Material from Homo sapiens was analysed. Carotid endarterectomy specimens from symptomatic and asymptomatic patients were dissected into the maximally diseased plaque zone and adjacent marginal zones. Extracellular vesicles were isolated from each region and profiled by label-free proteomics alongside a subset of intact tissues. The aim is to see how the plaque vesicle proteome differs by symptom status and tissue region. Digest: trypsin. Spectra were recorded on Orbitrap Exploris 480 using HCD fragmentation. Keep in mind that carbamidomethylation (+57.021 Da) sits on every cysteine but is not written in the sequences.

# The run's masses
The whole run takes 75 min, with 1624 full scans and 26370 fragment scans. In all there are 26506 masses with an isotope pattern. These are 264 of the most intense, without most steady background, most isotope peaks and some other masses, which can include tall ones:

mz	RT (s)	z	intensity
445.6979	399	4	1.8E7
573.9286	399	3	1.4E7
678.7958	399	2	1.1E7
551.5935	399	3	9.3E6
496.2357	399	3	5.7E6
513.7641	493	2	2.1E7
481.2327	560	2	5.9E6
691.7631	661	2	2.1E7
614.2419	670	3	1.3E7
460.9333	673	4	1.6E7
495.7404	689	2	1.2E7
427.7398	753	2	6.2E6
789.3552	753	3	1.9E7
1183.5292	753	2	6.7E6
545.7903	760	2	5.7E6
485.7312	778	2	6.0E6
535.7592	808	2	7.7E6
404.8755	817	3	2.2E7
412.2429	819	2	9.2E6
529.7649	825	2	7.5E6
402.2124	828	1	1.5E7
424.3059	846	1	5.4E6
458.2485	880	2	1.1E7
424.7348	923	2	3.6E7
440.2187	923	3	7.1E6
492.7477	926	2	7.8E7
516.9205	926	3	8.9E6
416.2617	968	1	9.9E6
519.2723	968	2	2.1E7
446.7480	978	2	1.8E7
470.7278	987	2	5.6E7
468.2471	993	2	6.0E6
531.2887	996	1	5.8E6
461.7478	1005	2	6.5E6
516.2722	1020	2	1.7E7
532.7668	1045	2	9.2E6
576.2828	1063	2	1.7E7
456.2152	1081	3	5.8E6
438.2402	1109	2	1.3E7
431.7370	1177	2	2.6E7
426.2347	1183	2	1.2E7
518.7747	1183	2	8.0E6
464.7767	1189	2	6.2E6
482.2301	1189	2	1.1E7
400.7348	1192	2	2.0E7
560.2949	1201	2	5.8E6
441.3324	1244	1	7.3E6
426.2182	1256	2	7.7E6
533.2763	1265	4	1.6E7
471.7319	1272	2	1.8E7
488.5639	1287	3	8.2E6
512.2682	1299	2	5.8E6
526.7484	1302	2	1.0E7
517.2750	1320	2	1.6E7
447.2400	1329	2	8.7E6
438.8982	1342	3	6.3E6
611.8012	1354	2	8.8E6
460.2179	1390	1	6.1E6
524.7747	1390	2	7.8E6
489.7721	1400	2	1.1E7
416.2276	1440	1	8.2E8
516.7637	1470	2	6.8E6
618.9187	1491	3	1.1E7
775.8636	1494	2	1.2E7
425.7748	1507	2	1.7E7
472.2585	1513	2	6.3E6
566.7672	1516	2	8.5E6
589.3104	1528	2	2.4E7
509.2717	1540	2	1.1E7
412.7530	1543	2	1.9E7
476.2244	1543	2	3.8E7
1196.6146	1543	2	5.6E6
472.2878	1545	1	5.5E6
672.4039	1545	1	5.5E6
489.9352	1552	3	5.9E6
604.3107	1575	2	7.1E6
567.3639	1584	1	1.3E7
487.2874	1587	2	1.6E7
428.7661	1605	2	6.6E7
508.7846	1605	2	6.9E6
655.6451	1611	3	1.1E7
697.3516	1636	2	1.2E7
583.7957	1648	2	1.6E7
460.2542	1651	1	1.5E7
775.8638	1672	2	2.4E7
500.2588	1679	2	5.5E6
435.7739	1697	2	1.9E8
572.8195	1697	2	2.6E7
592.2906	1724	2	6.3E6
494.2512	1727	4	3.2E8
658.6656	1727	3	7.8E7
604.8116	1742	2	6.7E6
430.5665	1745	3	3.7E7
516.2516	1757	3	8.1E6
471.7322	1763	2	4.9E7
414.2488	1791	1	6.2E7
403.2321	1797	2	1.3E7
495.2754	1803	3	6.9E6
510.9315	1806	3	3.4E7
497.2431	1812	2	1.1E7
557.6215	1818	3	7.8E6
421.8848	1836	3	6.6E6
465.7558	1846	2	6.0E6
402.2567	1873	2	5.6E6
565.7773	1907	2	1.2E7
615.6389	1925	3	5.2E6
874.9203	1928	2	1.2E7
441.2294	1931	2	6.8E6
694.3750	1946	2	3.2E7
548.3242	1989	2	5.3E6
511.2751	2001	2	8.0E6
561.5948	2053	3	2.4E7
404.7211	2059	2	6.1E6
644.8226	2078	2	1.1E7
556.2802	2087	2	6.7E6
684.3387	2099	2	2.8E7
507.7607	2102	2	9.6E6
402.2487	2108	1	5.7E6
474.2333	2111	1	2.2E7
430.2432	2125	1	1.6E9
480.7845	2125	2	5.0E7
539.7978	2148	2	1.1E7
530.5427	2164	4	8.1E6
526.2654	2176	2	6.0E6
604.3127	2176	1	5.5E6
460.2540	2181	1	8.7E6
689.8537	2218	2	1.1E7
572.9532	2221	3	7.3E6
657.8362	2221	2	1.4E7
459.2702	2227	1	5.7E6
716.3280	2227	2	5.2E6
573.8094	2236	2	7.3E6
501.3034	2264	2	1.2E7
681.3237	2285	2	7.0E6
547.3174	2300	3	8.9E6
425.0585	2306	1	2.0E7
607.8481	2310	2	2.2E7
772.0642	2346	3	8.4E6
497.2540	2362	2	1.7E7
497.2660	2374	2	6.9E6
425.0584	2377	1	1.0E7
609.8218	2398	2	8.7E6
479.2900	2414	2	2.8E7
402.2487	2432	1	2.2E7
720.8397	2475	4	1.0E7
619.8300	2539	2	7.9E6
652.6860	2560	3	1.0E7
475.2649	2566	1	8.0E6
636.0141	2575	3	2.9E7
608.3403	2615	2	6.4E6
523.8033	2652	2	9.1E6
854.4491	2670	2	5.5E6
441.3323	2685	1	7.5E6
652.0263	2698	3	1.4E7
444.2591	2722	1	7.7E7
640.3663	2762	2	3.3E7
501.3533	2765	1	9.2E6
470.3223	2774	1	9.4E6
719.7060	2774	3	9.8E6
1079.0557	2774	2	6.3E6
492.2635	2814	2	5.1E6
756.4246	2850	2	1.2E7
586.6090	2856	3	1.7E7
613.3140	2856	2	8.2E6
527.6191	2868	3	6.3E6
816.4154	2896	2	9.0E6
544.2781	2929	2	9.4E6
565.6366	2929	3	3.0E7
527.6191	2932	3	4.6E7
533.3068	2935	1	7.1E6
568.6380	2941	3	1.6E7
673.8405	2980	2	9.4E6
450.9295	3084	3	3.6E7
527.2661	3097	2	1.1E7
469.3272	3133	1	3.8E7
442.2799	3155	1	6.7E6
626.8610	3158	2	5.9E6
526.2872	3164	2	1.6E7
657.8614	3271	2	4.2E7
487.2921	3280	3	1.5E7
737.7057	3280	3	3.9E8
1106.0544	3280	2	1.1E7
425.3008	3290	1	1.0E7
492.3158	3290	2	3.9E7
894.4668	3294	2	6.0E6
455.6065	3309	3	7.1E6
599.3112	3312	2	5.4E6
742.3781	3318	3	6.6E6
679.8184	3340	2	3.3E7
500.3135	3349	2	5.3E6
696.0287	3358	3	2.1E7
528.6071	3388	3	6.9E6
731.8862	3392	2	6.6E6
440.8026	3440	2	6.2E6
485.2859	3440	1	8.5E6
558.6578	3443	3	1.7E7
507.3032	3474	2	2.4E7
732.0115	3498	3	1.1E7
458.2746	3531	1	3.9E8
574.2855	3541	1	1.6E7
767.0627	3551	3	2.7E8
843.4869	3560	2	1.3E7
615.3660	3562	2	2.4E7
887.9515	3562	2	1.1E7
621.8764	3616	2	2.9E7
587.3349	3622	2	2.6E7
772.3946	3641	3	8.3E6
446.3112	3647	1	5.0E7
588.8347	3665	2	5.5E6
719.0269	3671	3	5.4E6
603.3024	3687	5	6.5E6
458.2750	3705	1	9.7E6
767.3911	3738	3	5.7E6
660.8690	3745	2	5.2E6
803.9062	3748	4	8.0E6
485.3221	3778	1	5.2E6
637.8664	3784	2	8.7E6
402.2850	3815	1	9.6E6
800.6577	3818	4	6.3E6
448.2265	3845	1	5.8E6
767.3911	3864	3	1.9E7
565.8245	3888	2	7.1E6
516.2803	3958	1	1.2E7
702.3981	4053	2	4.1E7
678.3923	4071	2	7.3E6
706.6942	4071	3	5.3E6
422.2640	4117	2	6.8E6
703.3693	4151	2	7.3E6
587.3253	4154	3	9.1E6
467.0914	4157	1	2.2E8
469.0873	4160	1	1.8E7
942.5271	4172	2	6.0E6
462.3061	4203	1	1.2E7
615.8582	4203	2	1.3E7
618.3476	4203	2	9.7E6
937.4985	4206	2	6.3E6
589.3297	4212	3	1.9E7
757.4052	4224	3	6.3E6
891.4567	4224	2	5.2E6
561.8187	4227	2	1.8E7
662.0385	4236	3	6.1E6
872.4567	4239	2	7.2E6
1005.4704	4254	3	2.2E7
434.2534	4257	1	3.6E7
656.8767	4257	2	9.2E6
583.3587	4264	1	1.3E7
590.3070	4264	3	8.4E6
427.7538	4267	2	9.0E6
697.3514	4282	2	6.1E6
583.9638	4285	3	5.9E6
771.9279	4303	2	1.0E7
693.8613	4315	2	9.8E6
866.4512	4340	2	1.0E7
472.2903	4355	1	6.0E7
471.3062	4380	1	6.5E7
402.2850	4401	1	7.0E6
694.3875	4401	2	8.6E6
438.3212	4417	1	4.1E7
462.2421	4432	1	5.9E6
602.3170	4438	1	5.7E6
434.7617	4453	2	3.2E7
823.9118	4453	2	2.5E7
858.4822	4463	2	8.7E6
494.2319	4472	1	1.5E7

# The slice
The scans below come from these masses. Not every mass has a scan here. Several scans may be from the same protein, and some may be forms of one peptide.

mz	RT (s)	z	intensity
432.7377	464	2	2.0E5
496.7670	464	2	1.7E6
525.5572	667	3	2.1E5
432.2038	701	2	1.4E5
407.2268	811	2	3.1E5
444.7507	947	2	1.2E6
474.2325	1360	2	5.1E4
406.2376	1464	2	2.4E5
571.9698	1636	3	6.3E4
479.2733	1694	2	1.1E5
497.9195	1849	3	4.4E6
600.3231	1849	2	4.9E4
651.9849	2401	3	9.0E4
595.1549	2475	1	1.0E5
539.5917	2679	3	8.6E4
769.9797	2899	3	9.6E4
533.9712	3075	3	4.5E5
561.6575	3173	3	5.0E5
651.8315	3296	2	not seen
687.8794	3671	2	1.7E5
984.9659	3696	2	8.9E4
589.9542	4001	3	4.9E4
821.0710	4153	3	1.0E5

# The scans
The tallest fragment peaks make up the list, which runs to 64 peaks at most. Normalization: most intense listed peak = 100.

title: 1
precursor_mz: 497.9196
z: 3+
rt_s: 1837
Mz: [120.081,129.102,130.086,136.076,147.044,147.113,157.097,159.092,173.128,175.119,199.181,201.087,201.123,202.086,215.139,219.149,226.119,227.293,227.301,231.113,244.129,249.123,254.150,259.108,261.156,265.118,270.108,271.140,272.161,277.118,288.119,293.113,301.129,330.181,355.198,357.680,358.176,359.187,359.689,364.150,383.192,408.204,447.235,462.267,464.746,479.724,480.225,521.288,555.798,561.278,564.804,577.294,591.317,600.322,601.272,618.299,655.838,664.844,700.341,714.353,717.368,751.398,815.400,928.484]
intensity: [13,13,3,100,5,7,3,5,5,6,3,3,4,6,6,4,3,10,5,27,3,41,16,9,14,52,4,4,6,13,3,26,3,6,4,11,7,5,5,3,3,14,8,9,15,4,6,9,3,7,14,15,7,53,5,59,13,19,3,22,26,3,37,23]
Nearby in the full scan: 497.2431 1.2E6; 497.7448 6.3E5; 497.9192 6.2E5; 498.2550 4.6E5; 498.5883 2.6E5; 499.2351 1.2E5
Match: YEASILTHDSSIR
Posterior probability: 99%
Peak annotations:
175.119,y1
462.267,y4
577.294,y5
714.353,y6
357.680,y6 2+
815.400,y7
408.204,y7 2+
928.484,y8
464.746,y8 2+
521.288,y9 2+
564.804,y10 2+
600.322,y11 2+
664.844,y12 2+
293.113,b2
364.150,b3
555.798,y10-H2O 2+
591.317,y11-H2O 2+
655.838,y12-H2O 2+
265.118,a2
173.128,int(SI-CO)
201.087,int(EA)
201.123,int(SI)
215.139,int(LT)
254.150,int(ASI-H2O)
270.108,int(EAS-H2O)
272.161,int(ASI)
288.119,int(EAS)
136.076,Imm-Y
Probably co-isolated: EFVGNWNK [z=2] - y1 147.113, y2 261.156, b2 277.118, y3 447.235, y4 561.278, y5 618.299, y6 717.368

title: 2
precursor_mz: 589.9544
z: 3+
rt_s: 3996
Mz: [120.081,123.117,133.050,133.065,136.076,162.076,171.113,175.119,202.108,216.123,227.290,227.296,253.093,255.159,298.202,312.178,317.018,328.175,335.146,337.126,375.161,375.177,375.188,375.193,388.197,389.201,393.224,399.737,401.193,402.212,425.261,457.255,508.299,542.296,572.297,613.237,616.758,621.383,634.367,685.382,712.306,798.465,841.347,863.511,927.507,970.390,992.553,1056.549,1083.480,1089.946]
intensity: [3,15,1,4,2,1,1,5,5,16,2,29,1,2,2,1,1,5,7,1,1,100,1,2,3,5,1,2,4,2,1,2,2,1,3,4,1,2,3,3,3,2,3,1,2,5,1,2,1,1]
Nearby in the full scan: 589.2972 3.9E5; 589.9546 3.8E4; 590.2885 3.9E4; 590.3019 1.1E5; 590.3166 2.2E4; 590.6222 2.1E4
Match: HDSSWVEELLM(ox)LHR
Posterior probability: 90%
Peak annotations:
175.119,y1
312.178,y2
425.261,y3
572.297,y4
685.382,y5
798.465,y6
399.737,y6 2+
927.507,y7
1056.549,y8
253.093,b2
613.237,b5
712.306,b6
841.347,b7
970.390,b8
1083.480,b9
508.299,y4-CH4SO
621.383,y5-CH4SO
863.511,y7-CH4SO
992.553,y8-CH4SO

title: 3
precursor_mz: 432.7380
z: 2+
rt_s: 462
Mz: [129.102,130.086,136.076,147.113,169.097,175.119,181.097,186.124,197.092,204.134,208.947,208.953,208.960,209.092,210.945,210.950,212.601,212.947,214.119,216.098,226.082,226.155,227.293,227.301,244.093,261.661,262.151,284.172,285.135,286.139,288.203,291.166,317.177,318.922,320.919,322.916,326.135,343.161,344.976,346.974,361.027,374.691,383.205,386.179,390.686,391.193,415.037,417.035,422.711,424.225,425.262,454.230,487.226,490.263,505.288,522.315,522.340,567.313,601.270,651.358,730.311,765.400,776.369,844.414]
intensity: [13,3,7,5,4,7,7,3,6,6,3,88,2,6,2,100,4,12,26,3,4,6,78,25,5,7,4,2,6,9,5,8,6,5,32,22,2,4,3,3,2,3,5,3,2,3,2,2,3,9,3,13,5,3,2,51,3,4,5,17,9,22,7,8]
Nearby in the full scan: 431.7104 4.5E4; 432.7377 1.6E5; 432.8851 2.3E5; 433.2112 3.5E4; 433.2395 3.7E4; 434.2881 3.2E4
Match: VNEPHIR
Posterior probability: 99%
Peak annotations:
175.119,y1
288.203,y2
425.262,y3
522.315,y4
261.661,y4 2+
651.358,y5
765.400,y6
383.205,y6 2+
214.119,b2
343.161,b3
505.288,y4-NH3
317.177,y5-H2O 2+
374.691,y6-NH3 2+
197.092,b2-NH3
326.135,b3-NH3
186.124,a2
424.225,precursor-NH3 2+

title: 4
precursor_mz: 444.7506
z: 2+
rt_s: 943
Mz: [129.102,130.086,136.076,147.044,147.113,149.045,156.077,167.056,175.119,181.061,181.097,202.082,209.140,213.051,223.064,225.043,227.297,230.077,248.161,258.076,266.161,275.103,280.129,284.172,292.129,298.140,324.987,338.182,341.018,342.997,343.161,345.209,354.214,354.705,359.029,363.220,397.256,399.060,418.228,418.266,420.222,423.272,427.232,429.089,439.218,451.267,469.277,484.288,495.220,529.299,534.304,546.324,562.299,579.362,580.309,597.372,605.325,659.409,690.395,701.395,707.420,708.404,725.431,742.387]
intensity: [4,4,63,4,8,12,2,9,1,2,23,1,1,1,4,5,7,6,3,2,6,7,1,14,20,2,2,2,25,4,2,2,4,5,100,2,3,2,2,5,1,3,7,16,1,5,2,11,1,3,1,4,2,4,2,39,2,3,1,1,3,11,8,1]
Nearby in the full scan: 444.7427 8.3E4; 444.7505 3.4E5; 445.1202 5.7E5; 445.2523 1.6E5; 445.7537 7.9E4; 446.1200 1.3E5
Match: YQLSIHK
Posterior probability: 99%
Peak annotations:
147.113,y1
284.172,y2
397.256,y3
484.288,y4
597.372,y5
725.431,y6
363.220,y6 2+
292.129,b2
605.325,b5
742.387,b6
129.102,y1-H2O
130.086,y1-NH3
266.161,y2-H2O
579.362,y5-H2O
707.420,y6-H2O
708.404,y6-NH3
354.214,y6-H2O 2+
354.705,y6-NH3 2+
275.103,b2-NH3
338.182,int(SIH)
451.267,int(LSIH)
136.076,Imm-Y

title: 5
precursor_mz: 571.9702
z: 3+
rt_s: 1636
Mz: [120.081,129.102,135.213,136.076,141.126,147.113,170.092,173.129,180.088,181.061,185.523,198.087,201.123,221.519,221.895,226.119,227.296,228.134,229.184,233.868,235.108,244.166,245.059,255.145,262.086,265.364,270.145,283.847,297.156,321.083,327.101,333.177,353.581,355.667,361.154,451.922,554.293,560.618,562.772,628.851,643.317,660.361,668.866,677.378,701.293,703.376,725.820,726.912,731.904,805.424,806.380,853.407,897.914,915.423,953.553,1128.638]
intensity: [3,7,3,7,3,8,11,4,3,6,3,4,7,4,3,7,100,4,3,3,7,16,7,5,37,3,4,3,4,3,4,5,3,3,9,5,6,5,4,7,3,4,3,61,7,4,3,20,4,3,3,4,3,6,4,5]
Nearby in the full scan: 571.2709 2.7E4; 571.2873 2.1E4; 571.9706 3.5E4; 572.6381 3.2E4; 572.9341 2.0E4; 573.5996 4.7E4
Match: NM(ox)VPQQALVIRN(deam)GEK
Posterior probability: 85%
Other contenders: NM(ox)VPQQ(deam)ALVIRNGEK (5%)
Positional isomers that this scan does not fully resolve.
Peak annotations (first sequence):
147.113,y1
333.177,y3
1128.638,y10
628.851,y11 2+
677.378,y12 2+
451.922,y12 3+
726.912,y13 2+
262.086,b2
361.154,b3
129.102,y1-H2O
668.866,y12-NH3 2+
198.087,b2-CH4SO
245.059,b2-NH3
297.156,b3-CH4SO

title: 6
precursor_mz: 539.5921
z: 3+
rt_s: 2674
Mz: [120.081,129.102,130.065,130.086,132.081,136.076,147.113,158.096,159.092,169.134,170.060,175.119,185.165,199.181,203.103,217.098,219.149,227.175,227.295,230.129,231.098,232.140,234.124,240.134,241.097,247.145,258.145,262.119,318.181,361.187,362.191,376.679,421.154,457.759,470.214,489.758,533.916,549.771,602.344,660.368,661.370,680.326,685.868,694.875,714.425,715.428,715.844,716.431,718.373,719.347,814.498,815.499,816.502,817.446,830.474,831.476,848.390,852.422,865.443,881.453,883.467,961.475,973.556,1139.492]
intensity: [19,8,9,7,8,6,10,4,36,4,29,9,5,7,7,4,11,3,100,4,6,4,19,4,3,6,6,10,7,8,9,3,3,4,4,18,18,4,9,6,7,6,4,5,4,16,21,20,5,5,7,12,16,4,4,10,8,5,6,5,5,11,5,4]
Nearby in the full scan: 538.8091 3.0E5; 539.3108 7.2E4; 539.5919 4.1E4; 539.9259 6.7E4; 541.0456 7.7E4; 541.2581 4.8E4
Match: WANFHLENSGWQK
Posterior probability: 99%
Peak annotations:
147.113,y1
719.347,y6
848.390,y7
961.475,y8
549.771,y9 2+
680.326,y11 2+
715.844,y12 2+
129.102,y1-H2O
130.086,y1-NH3
258.145,y2-NH3
376.679,b6-NH3 2+
1139.492,b10-NH3
230.129,a2
533.916,precursor-NH3 3+
470.214,int(ANFH)
120.081,Imm-F
159.092,Imm-W

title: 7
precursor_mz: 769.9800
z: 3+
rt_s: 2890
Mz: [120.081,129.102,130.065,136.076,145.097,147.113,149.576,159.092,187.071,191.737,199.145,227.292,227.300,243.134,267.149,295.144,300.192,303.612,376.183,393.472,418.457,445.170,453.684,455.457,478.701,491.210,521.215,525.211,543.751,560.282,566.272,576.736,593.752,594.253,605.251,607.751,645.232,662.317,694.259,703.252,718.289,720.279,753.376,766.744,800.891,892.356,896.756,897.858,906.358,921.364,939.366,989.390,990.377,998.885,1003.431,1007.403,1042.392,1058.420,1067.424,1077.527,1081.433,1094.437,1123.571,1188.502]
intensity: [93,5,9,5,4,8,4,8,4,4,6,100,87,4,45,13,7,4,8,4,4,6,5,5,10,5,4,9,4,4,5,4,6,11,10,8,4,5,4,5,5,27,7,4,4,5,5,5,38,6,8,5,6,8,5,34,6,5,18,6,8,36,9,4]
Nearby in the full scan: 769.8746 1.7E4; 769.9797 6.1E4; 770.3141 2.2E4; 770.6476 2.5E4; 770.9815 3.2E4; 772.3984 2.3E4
Match: FFTSHN(deam)GM(ox)QFSTWDNDNDK
Posterior probability: 90%
Peak annotations:
147.113,y1
376.183,y3
491.210,y4
605.251,y5
720.279,y6
906.358,y7
453.684,y7 2+
1007.403,y8
1094.437,y9
295.144,b2
939.366,b8
1067.424,b9
607.751,b10 2+
129.102,y1-H2O
703.252,y6-NH3
445.170,y7-NH3 2+
989.390,y8-H2O
990.377,y8-NH3
998.885,y17-NH3 2+
718.289,b6-NH3
921.364,b8-H2O
1003.431,b9-CH4SO
525.211,b9-H2O 2+
267.149,a2
120.081,Imm-F
159.092,Imm-W

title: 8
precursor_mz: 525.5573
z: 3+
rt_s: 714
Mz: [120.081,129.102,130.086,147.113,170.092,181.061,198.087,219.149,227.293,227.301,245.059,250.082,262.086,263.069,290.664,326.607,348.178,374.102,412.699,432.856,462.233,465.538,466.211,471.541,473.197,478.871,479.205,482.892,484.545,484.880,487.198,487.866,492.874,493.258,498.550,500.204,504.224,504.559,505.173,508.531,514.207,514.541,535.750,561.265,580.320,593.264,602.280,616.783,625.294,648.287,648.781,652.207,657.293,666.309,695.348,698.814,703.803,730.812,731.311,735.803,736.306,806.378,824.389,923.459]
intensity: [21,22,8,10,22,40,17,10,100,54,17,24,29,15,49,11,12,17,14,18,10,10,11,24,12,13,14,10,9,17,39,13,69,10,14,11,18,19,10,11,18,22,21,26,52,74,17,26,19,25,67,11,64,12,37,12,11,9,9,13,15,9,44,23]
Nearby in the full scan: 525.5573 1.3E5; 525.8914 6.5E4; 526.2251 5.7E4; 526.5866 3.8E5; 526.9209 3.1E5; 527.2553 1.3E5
Match: NM(ox)QDM(ox)VEDYRNK
Posterior probability: 99%
Peak annotations:
147.113,y1
580.320,y4
290.664,y4 2+
695.348,y5
348.178,y5 2+
824.389,y6
412.699,y6 2+
923.459,y7
462.233,y7 2+
535.750,y8 2+
593.264,y9 2+
657.293,y10 2+
730.812,y11 2+
262.086,b2
505.173,b4
652.207,b5
129.102,y1-H2O
130.086,y1-NH3
806.378,y6-H2O
561.265,y9-CH4SO 2+
625.294,y10-CH4SO 2+
648.287,y10-H2O 2+
648.781,y10-NH3 2+
698.814,y11-CH4SO 2+
198.087,b2-CH4SO
245.059,b2-NH3
504.224,precursor-CH4SO 3+
263.069,int(DM(ox))
504.559,precursor-CH4SO 3+ 13C
731.311,y11 2+ 13C

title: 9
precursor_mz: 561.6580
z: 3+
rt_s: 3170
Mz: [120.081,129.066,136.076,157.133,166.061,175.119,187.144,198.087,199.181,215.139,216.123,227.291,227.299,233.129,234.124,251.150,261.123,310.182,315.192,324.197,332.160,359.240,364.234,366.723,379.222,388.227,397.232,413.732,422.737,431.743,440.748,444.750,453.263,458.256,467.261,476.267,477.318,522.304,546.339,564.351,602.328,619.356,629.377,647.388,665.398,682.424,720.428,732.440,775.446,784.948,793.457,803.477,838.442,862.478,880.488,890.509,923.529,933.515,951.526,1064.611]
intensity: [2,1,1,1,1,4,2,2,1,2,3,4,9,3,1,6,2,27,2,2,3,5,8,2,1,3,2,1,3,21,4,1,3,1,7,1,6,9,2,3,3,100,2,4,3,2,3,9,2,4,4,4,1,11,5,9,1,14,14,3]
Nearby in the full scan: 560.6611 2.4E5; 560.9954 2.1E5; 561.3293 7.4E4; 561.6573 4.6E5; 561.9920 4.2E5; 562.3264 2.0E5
Match: IHLISTQSAIPYALR
Posterior probability: 99%
Peak annotations:
175.119,y1
359.240,y3
522.304,y4
619.356,y5
310.182,y5 2+
732.440,y6
366.723,y6 2+
803.477,y7
890.509,y8
251.150,b2
364.234,b3
477.318,b4
564.351,b5
665.398,b6
793.457,b7
397.232,b7 2+
880.488,b8
440.748,b8 2+
951.526,b9
476.267,b9 2+
1064.611,b10
602.328,y5-NH3
546.339,b5-H2O
647.388,b6-H2O
324.197,b6-H2O 2+
775.446,b7-H2O
388.227,b7-H2O 2+
862.478,b8-H2O
431.743,b8-H2O 2+
933.515,b9-H2O
467.261,b9-H2O 2+
923.529,a9
233.129,int(PY-CO)
261.123,int(PY)
332.160,int(PYA)
136.076,Imm-Y

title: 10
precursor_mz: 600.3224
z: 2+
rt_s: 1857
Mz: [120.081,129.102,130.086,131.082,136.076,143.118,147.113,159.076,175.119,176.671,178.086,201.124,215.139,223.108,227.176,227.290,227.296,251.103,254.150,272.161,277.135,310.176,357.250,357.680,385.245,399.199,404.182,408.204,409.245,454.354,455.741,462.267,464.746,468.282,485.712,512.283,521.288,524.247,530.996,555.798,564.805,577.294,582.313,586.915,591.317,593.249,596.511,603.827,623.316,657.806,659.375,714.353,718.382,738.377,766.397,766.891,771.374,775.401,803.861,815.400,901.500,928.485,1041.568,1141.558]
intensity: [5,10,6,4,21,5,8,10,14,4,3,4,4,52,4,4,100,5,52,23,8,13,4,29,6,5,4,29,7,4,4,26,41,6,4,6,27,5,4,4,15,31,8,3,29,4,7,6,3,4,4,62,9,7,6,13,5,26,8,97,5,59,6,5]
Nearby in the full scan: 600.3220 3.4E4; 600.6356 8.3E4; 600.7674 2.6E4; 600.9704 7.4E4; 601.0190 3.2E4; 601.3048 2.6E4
Compared with scan 1, the neutral mass is about 292.11 Da lighter. The two peak together, so the shorter may have broken off the longer in the ion source. Recurring here: scan 1's y6, y6 2+, y7, y7 2+, y8, y8 2+, y9 2+ and y10 2+.
Match: ASILTHDSSIR
Posterior probability: 99%
Peak annotations:
175.119,y1
462.267,y4
577.294,y5
714.353,y6
357.680,y6 2+
815.400,y7
408.204,y7 2+
928.485,y8
464.746,y8 2+
1041.568,y9
521.288,y9 2+
564.805,y10 2+
159.076,b2
272.161,b3
385.245,b4
738.377,b7
399.199,y7-H2O 2+
455.741,y8-H2O 2+
512.283,y9-H2O 2+
555.798,y10-H2O 2+
254.150,b3-H2O
468.282,b5-H2O
131.082,a2
357.250,a4
591.317,precursor-H2O 2+
201.124,int(SI)
215.139,int(LT)
227.176,int(IL)

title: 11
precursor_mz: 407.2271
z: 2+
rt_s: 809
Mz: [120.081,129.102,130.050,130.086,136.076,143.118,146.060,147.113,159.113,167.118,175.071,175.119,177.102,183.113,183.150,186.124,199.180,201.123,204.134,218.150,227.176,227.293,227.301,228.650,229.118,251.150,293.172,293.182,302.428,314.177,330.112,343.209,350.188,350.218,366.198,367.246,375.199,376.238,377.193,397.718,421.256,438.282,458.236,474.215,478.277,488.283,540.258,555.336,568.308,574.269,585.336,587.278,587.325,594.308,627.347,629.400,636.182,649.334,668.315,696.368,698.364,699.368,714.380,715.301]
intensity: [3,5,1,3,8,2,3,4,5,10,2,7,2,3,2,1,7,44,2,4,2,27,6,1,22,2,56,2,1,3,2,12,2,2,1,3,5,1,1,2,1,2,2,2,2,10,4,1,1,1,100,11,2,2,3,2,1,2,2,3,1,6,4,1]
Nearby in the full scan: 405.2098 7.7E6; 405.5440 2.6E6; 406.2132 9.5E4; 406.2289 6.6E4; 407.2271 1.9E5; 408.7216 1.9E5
Match: EVEIPAR
Posterior probability: 45%
Other contenders: VEEIPAR (15%)
The order of two neighbouring residues is in doubt.
Peak annotations (first sequence):
175.119,y1
343.209,y3
228.650,y4 2+
585.336,y5
293.172,y5 2+
229.118,b2
438.282,y4-H2O
201.123,a2

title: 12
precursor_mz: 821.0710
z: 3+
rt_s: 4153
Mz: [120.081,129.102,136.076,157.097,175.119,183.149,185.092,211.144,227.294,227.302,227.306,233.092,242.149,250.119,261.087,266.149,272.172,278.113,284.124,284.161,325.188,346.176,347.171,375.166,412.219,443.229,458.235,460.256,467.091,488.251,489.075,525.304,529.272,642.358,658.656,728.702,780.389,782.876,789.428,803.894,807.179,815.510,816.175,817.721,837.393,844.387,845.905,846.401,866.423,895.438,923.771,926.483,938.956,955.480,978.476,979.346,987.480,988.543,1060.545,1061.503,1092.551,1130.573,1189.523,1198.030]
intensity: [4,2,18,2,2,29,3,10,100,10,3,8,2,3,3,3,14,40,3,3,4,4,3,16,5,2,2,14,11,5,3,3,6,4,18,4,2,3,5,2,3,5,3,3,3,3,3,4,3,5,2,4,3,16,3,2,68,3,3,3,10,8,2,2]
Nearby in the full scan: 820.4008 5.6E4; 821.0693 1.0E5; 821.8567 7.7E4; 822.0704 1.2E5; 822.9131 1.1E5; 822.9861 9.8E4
Match: YNPIPSVQLM(ox)GN(deam)GFHFLAGEPR
Posterior probability: 90%
Other contenders: YNPIPSVQ(deam)LM(ox)GNGFHFLAGEPR (5%)
Positional isomers that this scan does not fully resolve.
Peak annotations (first sequence):
175.119,y1
272.172,y2
458.235,y4
529.272,y5
642.358,y6
789.428,y7
926.483,y8
1130.573,y10
845.905,y15 2+
895.438,y16 2+
938.956,y17 2+
987.480,y18 2+
1092.551,y20 2+
728.702,y20 3+
278.113,b2
375.166,b3
488.251,b4
837.393,y15-NH3 2+
955.480,y18-CH4SO 2+
978.476,y18-H2O 2+
1060.545,y20-CH4SO 2+
261.087,b2-NH3
250.119,a2
347.171,a3
460.256,a4
157.097,int(PS-CO)
183.149,int(PI-CO)
185.092,int(PS)
211.144,int(PI)
242.149,int(QL)
266.149,int(PSV-H2O)
284.124,int(GEP)
284.161,int(PSV)
325.188,int(NPI)
412.219,int(PSVQ)
525.304,int(PSVQL)
120.081,Imm-F
136.076,Imm-Y
846.401,y15 2+ 13C

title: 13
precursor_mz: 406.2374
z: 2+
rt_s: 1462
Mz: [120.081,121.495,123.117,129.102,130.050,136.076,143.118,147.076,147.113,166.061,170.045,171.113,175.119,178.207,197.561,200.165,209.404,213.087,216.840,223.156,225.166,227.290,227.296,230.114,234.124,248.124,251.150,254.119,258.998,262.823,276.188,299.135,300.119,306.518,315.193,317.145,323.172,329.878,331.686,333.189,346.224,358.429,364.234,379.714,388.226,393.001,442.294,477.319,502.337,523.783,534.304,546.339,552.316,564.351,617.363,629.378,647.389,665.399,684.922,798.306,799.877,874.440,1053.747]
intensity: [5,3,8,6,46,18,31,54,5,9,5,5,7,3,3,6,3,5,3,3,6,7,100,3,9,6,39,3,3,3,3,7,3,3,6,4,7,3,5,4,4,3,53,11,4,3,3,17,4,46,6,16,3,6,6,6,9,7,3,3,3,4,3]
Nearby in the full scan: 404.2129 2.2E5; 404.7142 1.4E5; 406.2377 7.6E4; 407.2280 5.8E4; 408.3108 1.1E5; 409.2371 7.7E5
Compared with scan 9, the neutral mass is about 871.49 Da lighter. Shared peaks include scan 9's b2, b3, b4, b5 and b6.
Match: IHLISTQ
Posterior probability: 98%
Peak annotations:
147.076,y1
248.124,y2
251.150,b2
364.234,b3
477.319,b4
564.351,b5
665.399,b6
130.050,y1-NH3
230.114,y2-H2O
317.145,y3-H2O
346.224,b3-H2O
546.339,b5-H2O
647.389,b6-H2O
223.156,a2

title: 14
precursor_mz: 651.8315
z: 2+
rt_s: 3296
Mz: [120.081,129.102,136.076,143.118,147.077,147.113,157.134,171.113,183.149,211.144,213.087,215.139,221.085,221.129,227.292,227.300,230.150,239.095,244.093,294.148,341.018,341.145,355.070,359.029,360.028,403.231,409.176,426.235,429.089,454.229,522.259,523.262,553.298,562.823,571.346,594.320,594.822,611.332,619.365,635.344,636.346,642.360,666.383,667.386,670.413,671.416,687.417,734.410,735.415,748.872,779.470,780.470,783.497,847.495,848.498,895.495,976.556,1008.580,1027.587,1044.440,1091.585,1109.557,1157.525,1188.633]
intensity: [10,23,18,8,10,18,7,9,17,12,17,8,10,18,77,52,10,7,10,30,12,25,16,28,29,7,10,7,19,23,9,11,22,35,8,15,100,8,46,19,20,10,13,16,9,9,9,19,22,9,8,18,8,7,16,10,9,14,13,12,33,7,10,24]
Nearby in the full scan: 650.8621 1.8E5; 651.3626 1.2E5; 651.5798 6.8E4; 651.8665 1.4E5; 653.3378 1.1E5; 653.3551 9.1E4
Match: none found
Some peaks fit a peptide that may have been co-isolated: IPDQLVILDM(ox)K [z=2] - y1 147.113, b2 211.144, y2 294.148, y3 409.176, b4 454.229, y4 522.259, y5 635.344, b6 666.383, y6 734.410, b7 779.470, y7 847.495

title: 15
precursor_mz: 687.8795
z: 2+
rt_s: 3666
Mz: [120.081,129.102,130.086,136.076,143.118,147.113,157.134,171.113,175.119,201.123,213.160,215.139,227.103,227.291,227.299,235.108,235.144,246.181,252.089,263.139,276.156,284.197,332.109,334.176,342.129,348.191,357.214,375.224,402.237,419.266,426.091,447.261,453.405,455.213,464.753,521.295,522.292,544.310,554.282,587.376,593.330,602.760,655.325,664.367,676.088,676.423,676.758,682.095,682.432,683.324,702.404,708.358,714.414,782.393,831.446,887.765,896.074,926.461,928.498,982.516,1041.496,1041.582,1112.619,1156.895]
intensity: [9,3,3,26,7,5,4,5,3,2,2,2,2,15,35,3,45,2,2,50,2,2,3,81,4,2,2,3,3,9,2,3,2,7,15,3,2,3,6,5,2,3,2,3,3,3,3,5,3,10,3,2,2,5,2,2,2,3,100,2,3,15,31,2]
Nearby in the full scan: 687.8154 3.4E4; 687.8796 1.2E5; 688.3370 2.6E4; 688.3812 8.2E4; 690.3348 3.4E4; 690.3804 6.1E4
Match: VYALPEDLVEVK
Posterior probability: 99%
Peak annotations:
147.113,y1
246.181,y2
375.224,y3
587.376,y5
702.404,y6
831.446,y7
928.498,y8
464.753,y8 2+
1041.582,y9
521.295,y9 2+
1112.619,y10
263.139,b2
334.176,b3
447.261,b4
544.310,b5
129.102,y1-H2O
130.086,y1-NH3
357.214,y3-H2O
982.516,b9-H2O
235.144,a2
419.266,a4
213.160,int(LV)
227.103,int(PE)
235.108,int(YA)
342.129,int(PED)
348.191,int(YAL)
455.213,int(LPED)
554.282,int(PEDLV)
683.324,int(PEDLVE)
136.076,Imm-Y

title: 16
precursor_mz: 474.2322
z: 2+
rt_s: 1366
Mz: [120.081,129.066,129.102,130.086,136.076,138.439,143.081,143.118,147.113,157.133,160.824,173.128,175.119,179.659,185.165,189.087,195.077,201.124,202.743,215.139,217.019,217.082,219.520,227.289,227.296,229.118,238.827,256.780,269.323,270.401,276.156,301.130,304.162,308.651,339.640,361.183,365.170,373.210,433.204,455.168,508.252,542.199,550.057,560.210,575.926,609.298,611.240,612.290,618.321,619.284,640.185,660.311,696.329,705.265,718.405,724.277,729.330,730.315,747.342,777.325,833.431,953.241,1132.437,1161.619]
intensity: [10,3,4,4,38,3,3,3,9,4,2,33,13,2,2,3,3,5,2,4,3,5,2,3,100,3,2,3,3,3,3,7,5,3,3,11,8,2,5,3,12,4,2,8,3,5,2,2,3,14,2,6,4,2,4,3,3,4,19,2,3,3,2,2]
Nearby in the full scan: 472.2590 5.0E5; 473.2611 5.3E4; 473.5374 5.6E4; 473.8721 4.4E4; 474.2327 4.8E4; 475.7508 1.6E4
Match: SIQWEER
Posterior probability: 99%
Peak annotations:
175.119,y1
304.162,y2
433.204,y3
619.284,y4
747.342,y5
201.124,b2
729.330,y5-H2O
730.315,y5-NH3
365.170,y5-H2O 2+
173.128,a2
Probably co-isolated: HYDGSYSTFGER [z=3] - b2 301.130, y3 361.183, y4 508.252, b5 560.210, y5 609.298, y6 696.329

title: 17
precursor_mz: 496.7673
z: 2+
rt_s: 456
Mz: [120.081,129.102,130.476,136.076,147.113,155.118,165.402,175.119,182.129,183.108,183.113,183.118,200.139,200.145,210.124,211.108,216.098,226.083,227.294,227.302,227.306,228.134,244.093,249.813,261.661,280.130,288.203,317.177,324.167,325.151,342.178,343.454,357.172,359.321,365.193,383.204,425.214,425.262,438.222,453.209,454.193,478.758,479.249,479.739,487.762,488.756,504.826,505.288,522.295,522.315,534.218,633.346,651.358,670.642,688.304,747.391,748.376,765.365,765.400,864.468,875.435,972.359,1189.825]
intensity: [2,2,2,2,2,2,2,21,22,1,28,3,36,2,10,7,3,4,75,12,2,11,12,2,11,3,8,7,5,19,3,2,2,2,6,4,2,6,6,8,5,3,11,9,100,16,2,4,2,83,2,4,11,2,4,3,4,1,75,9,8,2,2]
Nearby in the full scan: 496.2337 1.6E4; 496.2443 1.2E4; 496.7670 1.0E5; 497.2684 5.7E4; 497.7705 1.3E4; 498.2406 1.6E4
Relative to scan 3, the neutral mass is about 128.06 Da heavier. The two peak together, so the shorter may have broken off the longer in the ion source. Recurring here: scan 3's y1, y2, y3, y4, y4 2+, y5, y6 and y6 2+. Shifted by that mass: scan 3's b2 to 342.178 (b3 here).
Match: QVNEPHIR
Posterior probability: 99%
Peak annotations:
175.119,y1
288.203,y2
425.262,y3
522.315,y4
261.661,y4 2+
651.358,y5
765.400,y6
383.204,y6 2+
864.468,y7
228.134,b2
342.178,b3
505.288,y4-NH3
633.346,y5-H2O
317.177,y5-H2O 2+
747.391,y6-H2O
748.376,y6-NH3
210.124,b2-H2O
211.108,b2-NH3
324.167,b3-H2O
325.151,b3-NH3
453.209,b4-H2O
454.193,b4-NH3
688.304,b6-NH3
200.139,a2
487.762,precursor-H2O 2+
216.098,int(NE-CO)
226.083,int(NE-H2O)
244.093,int(NE)

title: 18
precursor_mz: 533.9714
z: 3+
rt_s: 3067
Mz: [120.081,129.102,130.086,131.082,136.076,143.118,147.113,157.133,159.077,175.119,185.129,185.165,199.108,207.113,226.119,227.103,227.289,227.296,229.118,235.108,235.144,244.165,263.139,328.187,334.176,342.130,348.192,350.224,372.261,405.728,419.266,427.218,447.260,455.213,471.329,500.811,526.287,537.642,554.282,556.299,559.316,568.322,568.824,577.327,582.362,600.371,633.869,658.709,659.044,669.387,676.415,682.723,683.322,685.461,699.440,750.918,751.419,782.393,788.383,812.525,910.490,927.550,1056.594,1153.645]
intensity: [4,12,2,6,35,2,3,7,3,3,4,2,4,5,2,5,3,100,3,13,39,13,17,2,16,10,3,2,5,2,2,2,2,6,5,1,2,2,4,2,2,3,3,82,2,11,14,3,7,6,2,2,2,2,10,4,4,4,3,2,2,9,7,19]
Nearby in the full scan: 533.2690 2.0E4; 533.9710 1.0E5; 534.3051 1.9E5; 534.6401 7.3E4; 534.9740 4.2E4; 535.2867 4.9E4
Against scan 15, the neutral mass is about 225.15 Da heavier. Shared peaks include that scan's b2, b3, b4 and y1. Moved by the same mass: scan 15's y2 to 471.329 (y4 here), y3 to 600.371 (y5 here), y5 to 812.525 (y7 here), y6 to 927.550 (y8 here), y7 to 1056.594 (y9 here).
Match: VYALPEDLVEVKPK
Posterior probability: 99%
Peak annotations:
147.113,y1
244.165,y2
372.261,y3
471.329,y4
600.371,y5
699.440,y6
350.224,y6 2+
812.525,y7
927.550,y8
1056.594,y9
1153.645,y10
577.327,y10 2+
633.869,y11 2+
669.387,y12 2+
750.918,y13 2+
263.139,b2
334.176,b3
447.260,b4
788.383,b7
129.102,y1-H2O
130.086,y1-NH3
582.362,y5-H2O
568.322,y10-H2O 2+
235.144,a2
419.266,a4
157.133,int(AL-CO)
185.129,int(AL)
199.108,int(PE-CO)
207.113,int(YA-CO)
227.103,int(PE)
229.118,int(DL)
235.108,int(YA)
328.187,int(DLV)
342.130,int(PED)
348.192,int(YAL)
455.213,int(LPED)
554.282,int(PEDLV)
683.322,int(PEDLVE)
136.076,Imm-Y
568.824,y10-H2O 2+ 13C
751.419,y13 2+ 13C

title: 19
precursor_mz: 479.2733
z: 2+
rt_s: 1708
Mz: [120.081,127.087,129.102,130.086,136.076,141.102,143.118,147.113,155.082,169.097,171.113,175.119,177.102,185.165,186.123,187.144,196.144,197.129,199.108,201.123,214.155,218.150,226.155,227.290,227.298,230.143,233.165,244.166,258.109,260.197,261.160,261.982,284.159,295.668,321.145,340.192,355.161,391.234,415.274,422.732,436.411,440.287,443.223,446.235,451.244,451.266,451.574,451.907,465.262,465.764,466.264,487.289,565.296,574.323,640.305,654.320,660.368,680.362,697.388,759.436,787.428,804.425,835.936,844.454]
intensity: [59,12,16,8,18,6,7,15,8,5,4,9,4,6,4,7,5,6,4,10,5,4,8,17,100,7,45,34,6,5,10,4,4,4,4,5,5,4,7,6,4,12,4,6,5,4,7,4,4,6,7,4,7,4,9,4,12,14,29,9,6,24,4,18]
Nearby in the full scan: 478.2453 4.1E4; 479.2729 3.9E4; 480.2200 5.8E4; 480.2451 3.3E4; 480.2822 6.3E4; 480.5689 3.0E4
Match: LFQEPVPK
Posterior probability: 98%
Peak annotations:
147.113,y1
244.166,y2
440.287,y4
697.388,y6
844.454,y7
422.732,y7 2+
261.160,b2
129.102,y1-H2O
130.086,y1-NH3
226.155,y2-H2O
680.362,y6-NH3
340.192,y6-H2O 2+
233.165,a2
355.161,int(QEP)
120.081,Imm-F

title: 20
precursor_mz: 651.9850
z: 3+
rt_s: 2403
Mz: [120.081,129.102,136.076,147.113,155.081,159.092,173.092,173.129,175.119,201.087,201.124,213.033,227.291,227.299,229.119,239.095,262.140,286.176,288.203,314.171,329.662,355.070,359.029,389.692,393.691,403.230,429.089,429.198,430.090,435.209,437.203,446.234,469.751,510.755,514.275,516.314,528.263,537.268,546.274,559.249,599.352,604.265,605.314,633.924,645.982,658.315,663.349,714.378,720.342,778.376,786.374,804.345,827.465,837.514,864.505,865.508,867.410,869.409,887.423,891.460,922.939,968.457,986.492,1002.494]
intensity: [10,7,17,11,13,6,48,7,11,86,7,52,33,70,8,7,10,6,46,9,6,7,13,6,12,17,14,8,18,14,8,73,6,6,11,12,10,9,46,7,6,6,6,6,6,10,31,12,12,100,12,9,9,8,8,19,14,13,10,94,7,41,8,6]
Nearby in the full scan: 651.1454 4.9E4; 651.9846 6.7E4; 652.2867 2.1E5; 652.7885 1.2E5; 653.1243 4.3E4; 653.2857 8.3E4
Match: DTRGEVQTVTFDTEEVK
Posterior probability: 99%
Peak annotations:
147.113,y1
605.314,y5
720.342,y6
867.410,y7
968.457,y8
559.249,b5
658.315,b6
329.662,b6 2+
786.374,b7
393.691,b7 2+
887.423,b8
986.492,b9
129.102,y1-H2O
869.409,b8-H2O
435.209,b8-H2O 2+
645.982,precursor-H2O 3+
120.081,Imm-F

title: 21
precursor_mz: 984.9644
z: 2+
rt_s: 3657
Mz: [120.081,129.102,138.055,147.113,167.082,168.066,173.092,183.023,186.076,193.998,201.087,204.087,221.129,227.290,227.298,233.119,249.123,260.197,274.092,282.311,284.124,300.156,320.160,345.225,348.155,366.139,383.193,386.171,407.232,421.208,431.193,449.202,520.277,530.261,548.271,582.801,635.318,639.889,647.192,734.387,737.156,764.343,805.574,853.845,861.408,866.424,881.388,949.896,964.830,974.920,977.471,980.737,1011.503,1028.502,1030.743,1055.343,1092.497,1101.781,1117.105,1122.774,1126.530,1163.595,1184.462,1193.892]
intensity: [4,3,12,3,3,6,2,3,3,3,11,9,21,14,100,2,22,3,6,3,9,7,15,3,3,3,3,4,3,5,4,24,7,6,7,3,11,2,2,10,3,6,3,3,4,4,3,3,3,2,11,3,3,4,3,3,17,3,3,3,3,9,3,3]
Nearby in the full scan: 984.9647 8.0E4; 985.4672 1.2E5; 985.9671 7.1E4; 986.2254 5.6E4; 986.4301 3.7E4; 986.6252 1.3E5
Match: TFAEVTDLDNEVNNM(ox)LK
Posterior probability: 99%
Peak annotations:
147.113,y1
260.197,y2
407.232,y3
635.318,y5
734.387,y6
977.471,y8
1092.497,y9
249.123,b2
320.160,b3
449.202,b4
548.271,b5
764.343,b7
129.102,y1-H2O
1028.502,y9-CH4SO
431.193,b4-H2O
530.261,b5-H2O
221.129,a2
421.208,a4
520.277,a5
300.156,int(AEV)
348.155,int(FAE)
120.081,Imm-F

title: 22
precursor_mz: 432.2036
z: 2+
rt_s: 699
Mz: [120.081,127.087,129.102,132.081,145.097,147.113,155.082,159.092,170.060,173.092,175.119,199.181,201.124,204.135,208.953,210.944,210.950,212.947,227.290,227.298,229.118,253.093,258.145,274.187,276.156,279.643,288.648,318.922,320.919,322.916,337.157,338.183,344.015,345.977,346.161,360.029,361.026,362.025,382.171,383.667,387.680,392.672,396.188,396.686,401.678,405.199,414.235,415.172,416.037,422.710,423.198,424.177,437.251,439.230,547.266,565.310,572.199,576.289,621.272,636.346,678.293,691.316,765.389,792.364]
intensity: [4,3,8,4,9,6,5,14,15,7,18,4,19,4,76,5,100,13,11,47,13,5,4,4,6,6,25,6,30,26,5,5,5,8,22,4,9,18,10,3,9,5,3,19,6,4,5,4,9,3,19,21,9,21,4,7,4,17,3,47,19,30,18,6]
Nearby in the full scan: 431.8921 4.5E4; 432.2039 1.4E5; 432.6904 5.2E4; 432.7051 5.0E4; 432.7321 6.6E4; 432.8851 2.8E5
Match: ATDHTYR
Posterior probability: 99%
Peak annotations:
175.119,y1
338.183,y2
439.230,y3
576.289,y4
288.648,y4 2+
691.316,y5
346.161,y5 2+
792.364,y6
396.686,y6 2+
173.092,b2
279.643,y4-H2O 2+
337.157,y5-H2O 2+
387.680,y6-H2O 2+
155.082,b2-H2O
145.097,a2
423.198,precursor-H2O 2+

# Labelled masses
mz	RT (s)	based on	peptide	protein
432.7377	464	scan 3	VNEPHIR	COL6A1
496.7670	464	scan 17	QVNEPHIR	COL6A1
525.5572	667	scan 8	NM(ox)QDM(ox)VEDYRNK	KRT1 (or a close relative)
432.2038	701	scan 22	ATDHTYR	COL6A1
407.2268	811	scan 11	EVEIPAR (only a guess)	COL12A1, if the peptide is right
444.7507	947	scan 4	YQLSIHK	ATP1A1
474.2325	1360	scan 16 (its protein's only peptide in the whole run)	SIQWEER	SFRP4 (rests on one peptide)
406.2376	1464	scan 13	IHLISTQ	FGG
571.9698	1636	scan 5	NM(ox)VPQQALVIRN(deam)GEK (site uncertain)	ATP1A1
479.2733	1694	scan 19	LFQEPVPK	LEFTY2 (or a close relative)
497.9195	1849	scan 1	YEASILTHDSSIR	FGG
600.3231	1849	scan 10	ASILTHDSSIR	FGG
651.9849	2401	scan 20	DTRGEVQTVTFDTEEVK	COL12A1
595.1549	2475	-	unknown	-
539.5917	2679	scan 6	WANFHLENSGWQK	PLS3
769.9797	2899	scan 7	FFTSHN(deam)GM(ox)QFSTWDNDNDK	FGG
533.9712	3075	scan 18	VYALPEDLVEVKPK	PLS3
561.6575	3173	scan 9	IHLISTQSAIPYALR	FGG
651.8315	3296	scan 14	unknown	-
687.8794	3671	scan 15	VYALPEDLVEVK	PLS3
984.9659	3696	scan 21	TFAEVTDLDNEVNNM(ox)LK	LAMC1
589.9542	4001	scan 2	HDSSWVEELLM(ox)LHR	ENPP1
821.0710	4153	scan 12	YNPIPSVQLM(ox)GN(deam)GFHFLAGEPR (site uncertain)	C6

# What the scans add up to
- Scans 1, 7, 9, 10 and 13: 5 peptides of Fibrinogen gamma chain (FGG, P02679). These scans cover residues 122-134, 259-273 and 329-347 of its 453 residues.
- Scans 3, 17 and 22: 3 peptides of Collagen alpha-1(VI) chain (COL6A1, P12109). These scans cover residues 204-210 and 977-984 of its 1028 residues.
- Scans 4 and 5: 2 peptides of Sodium/potassium-transporting ATPase subunit alpha-1 (ATP1A1, P05023). These scans cover residues 163-177 and 488-494 of its 1023 residues.
- Scans 6, 15 and 18: 3 peptides of Plastin-3 (PLS3, P13797). These scans cover residues 276-288 and 600-613 of its 630 residues.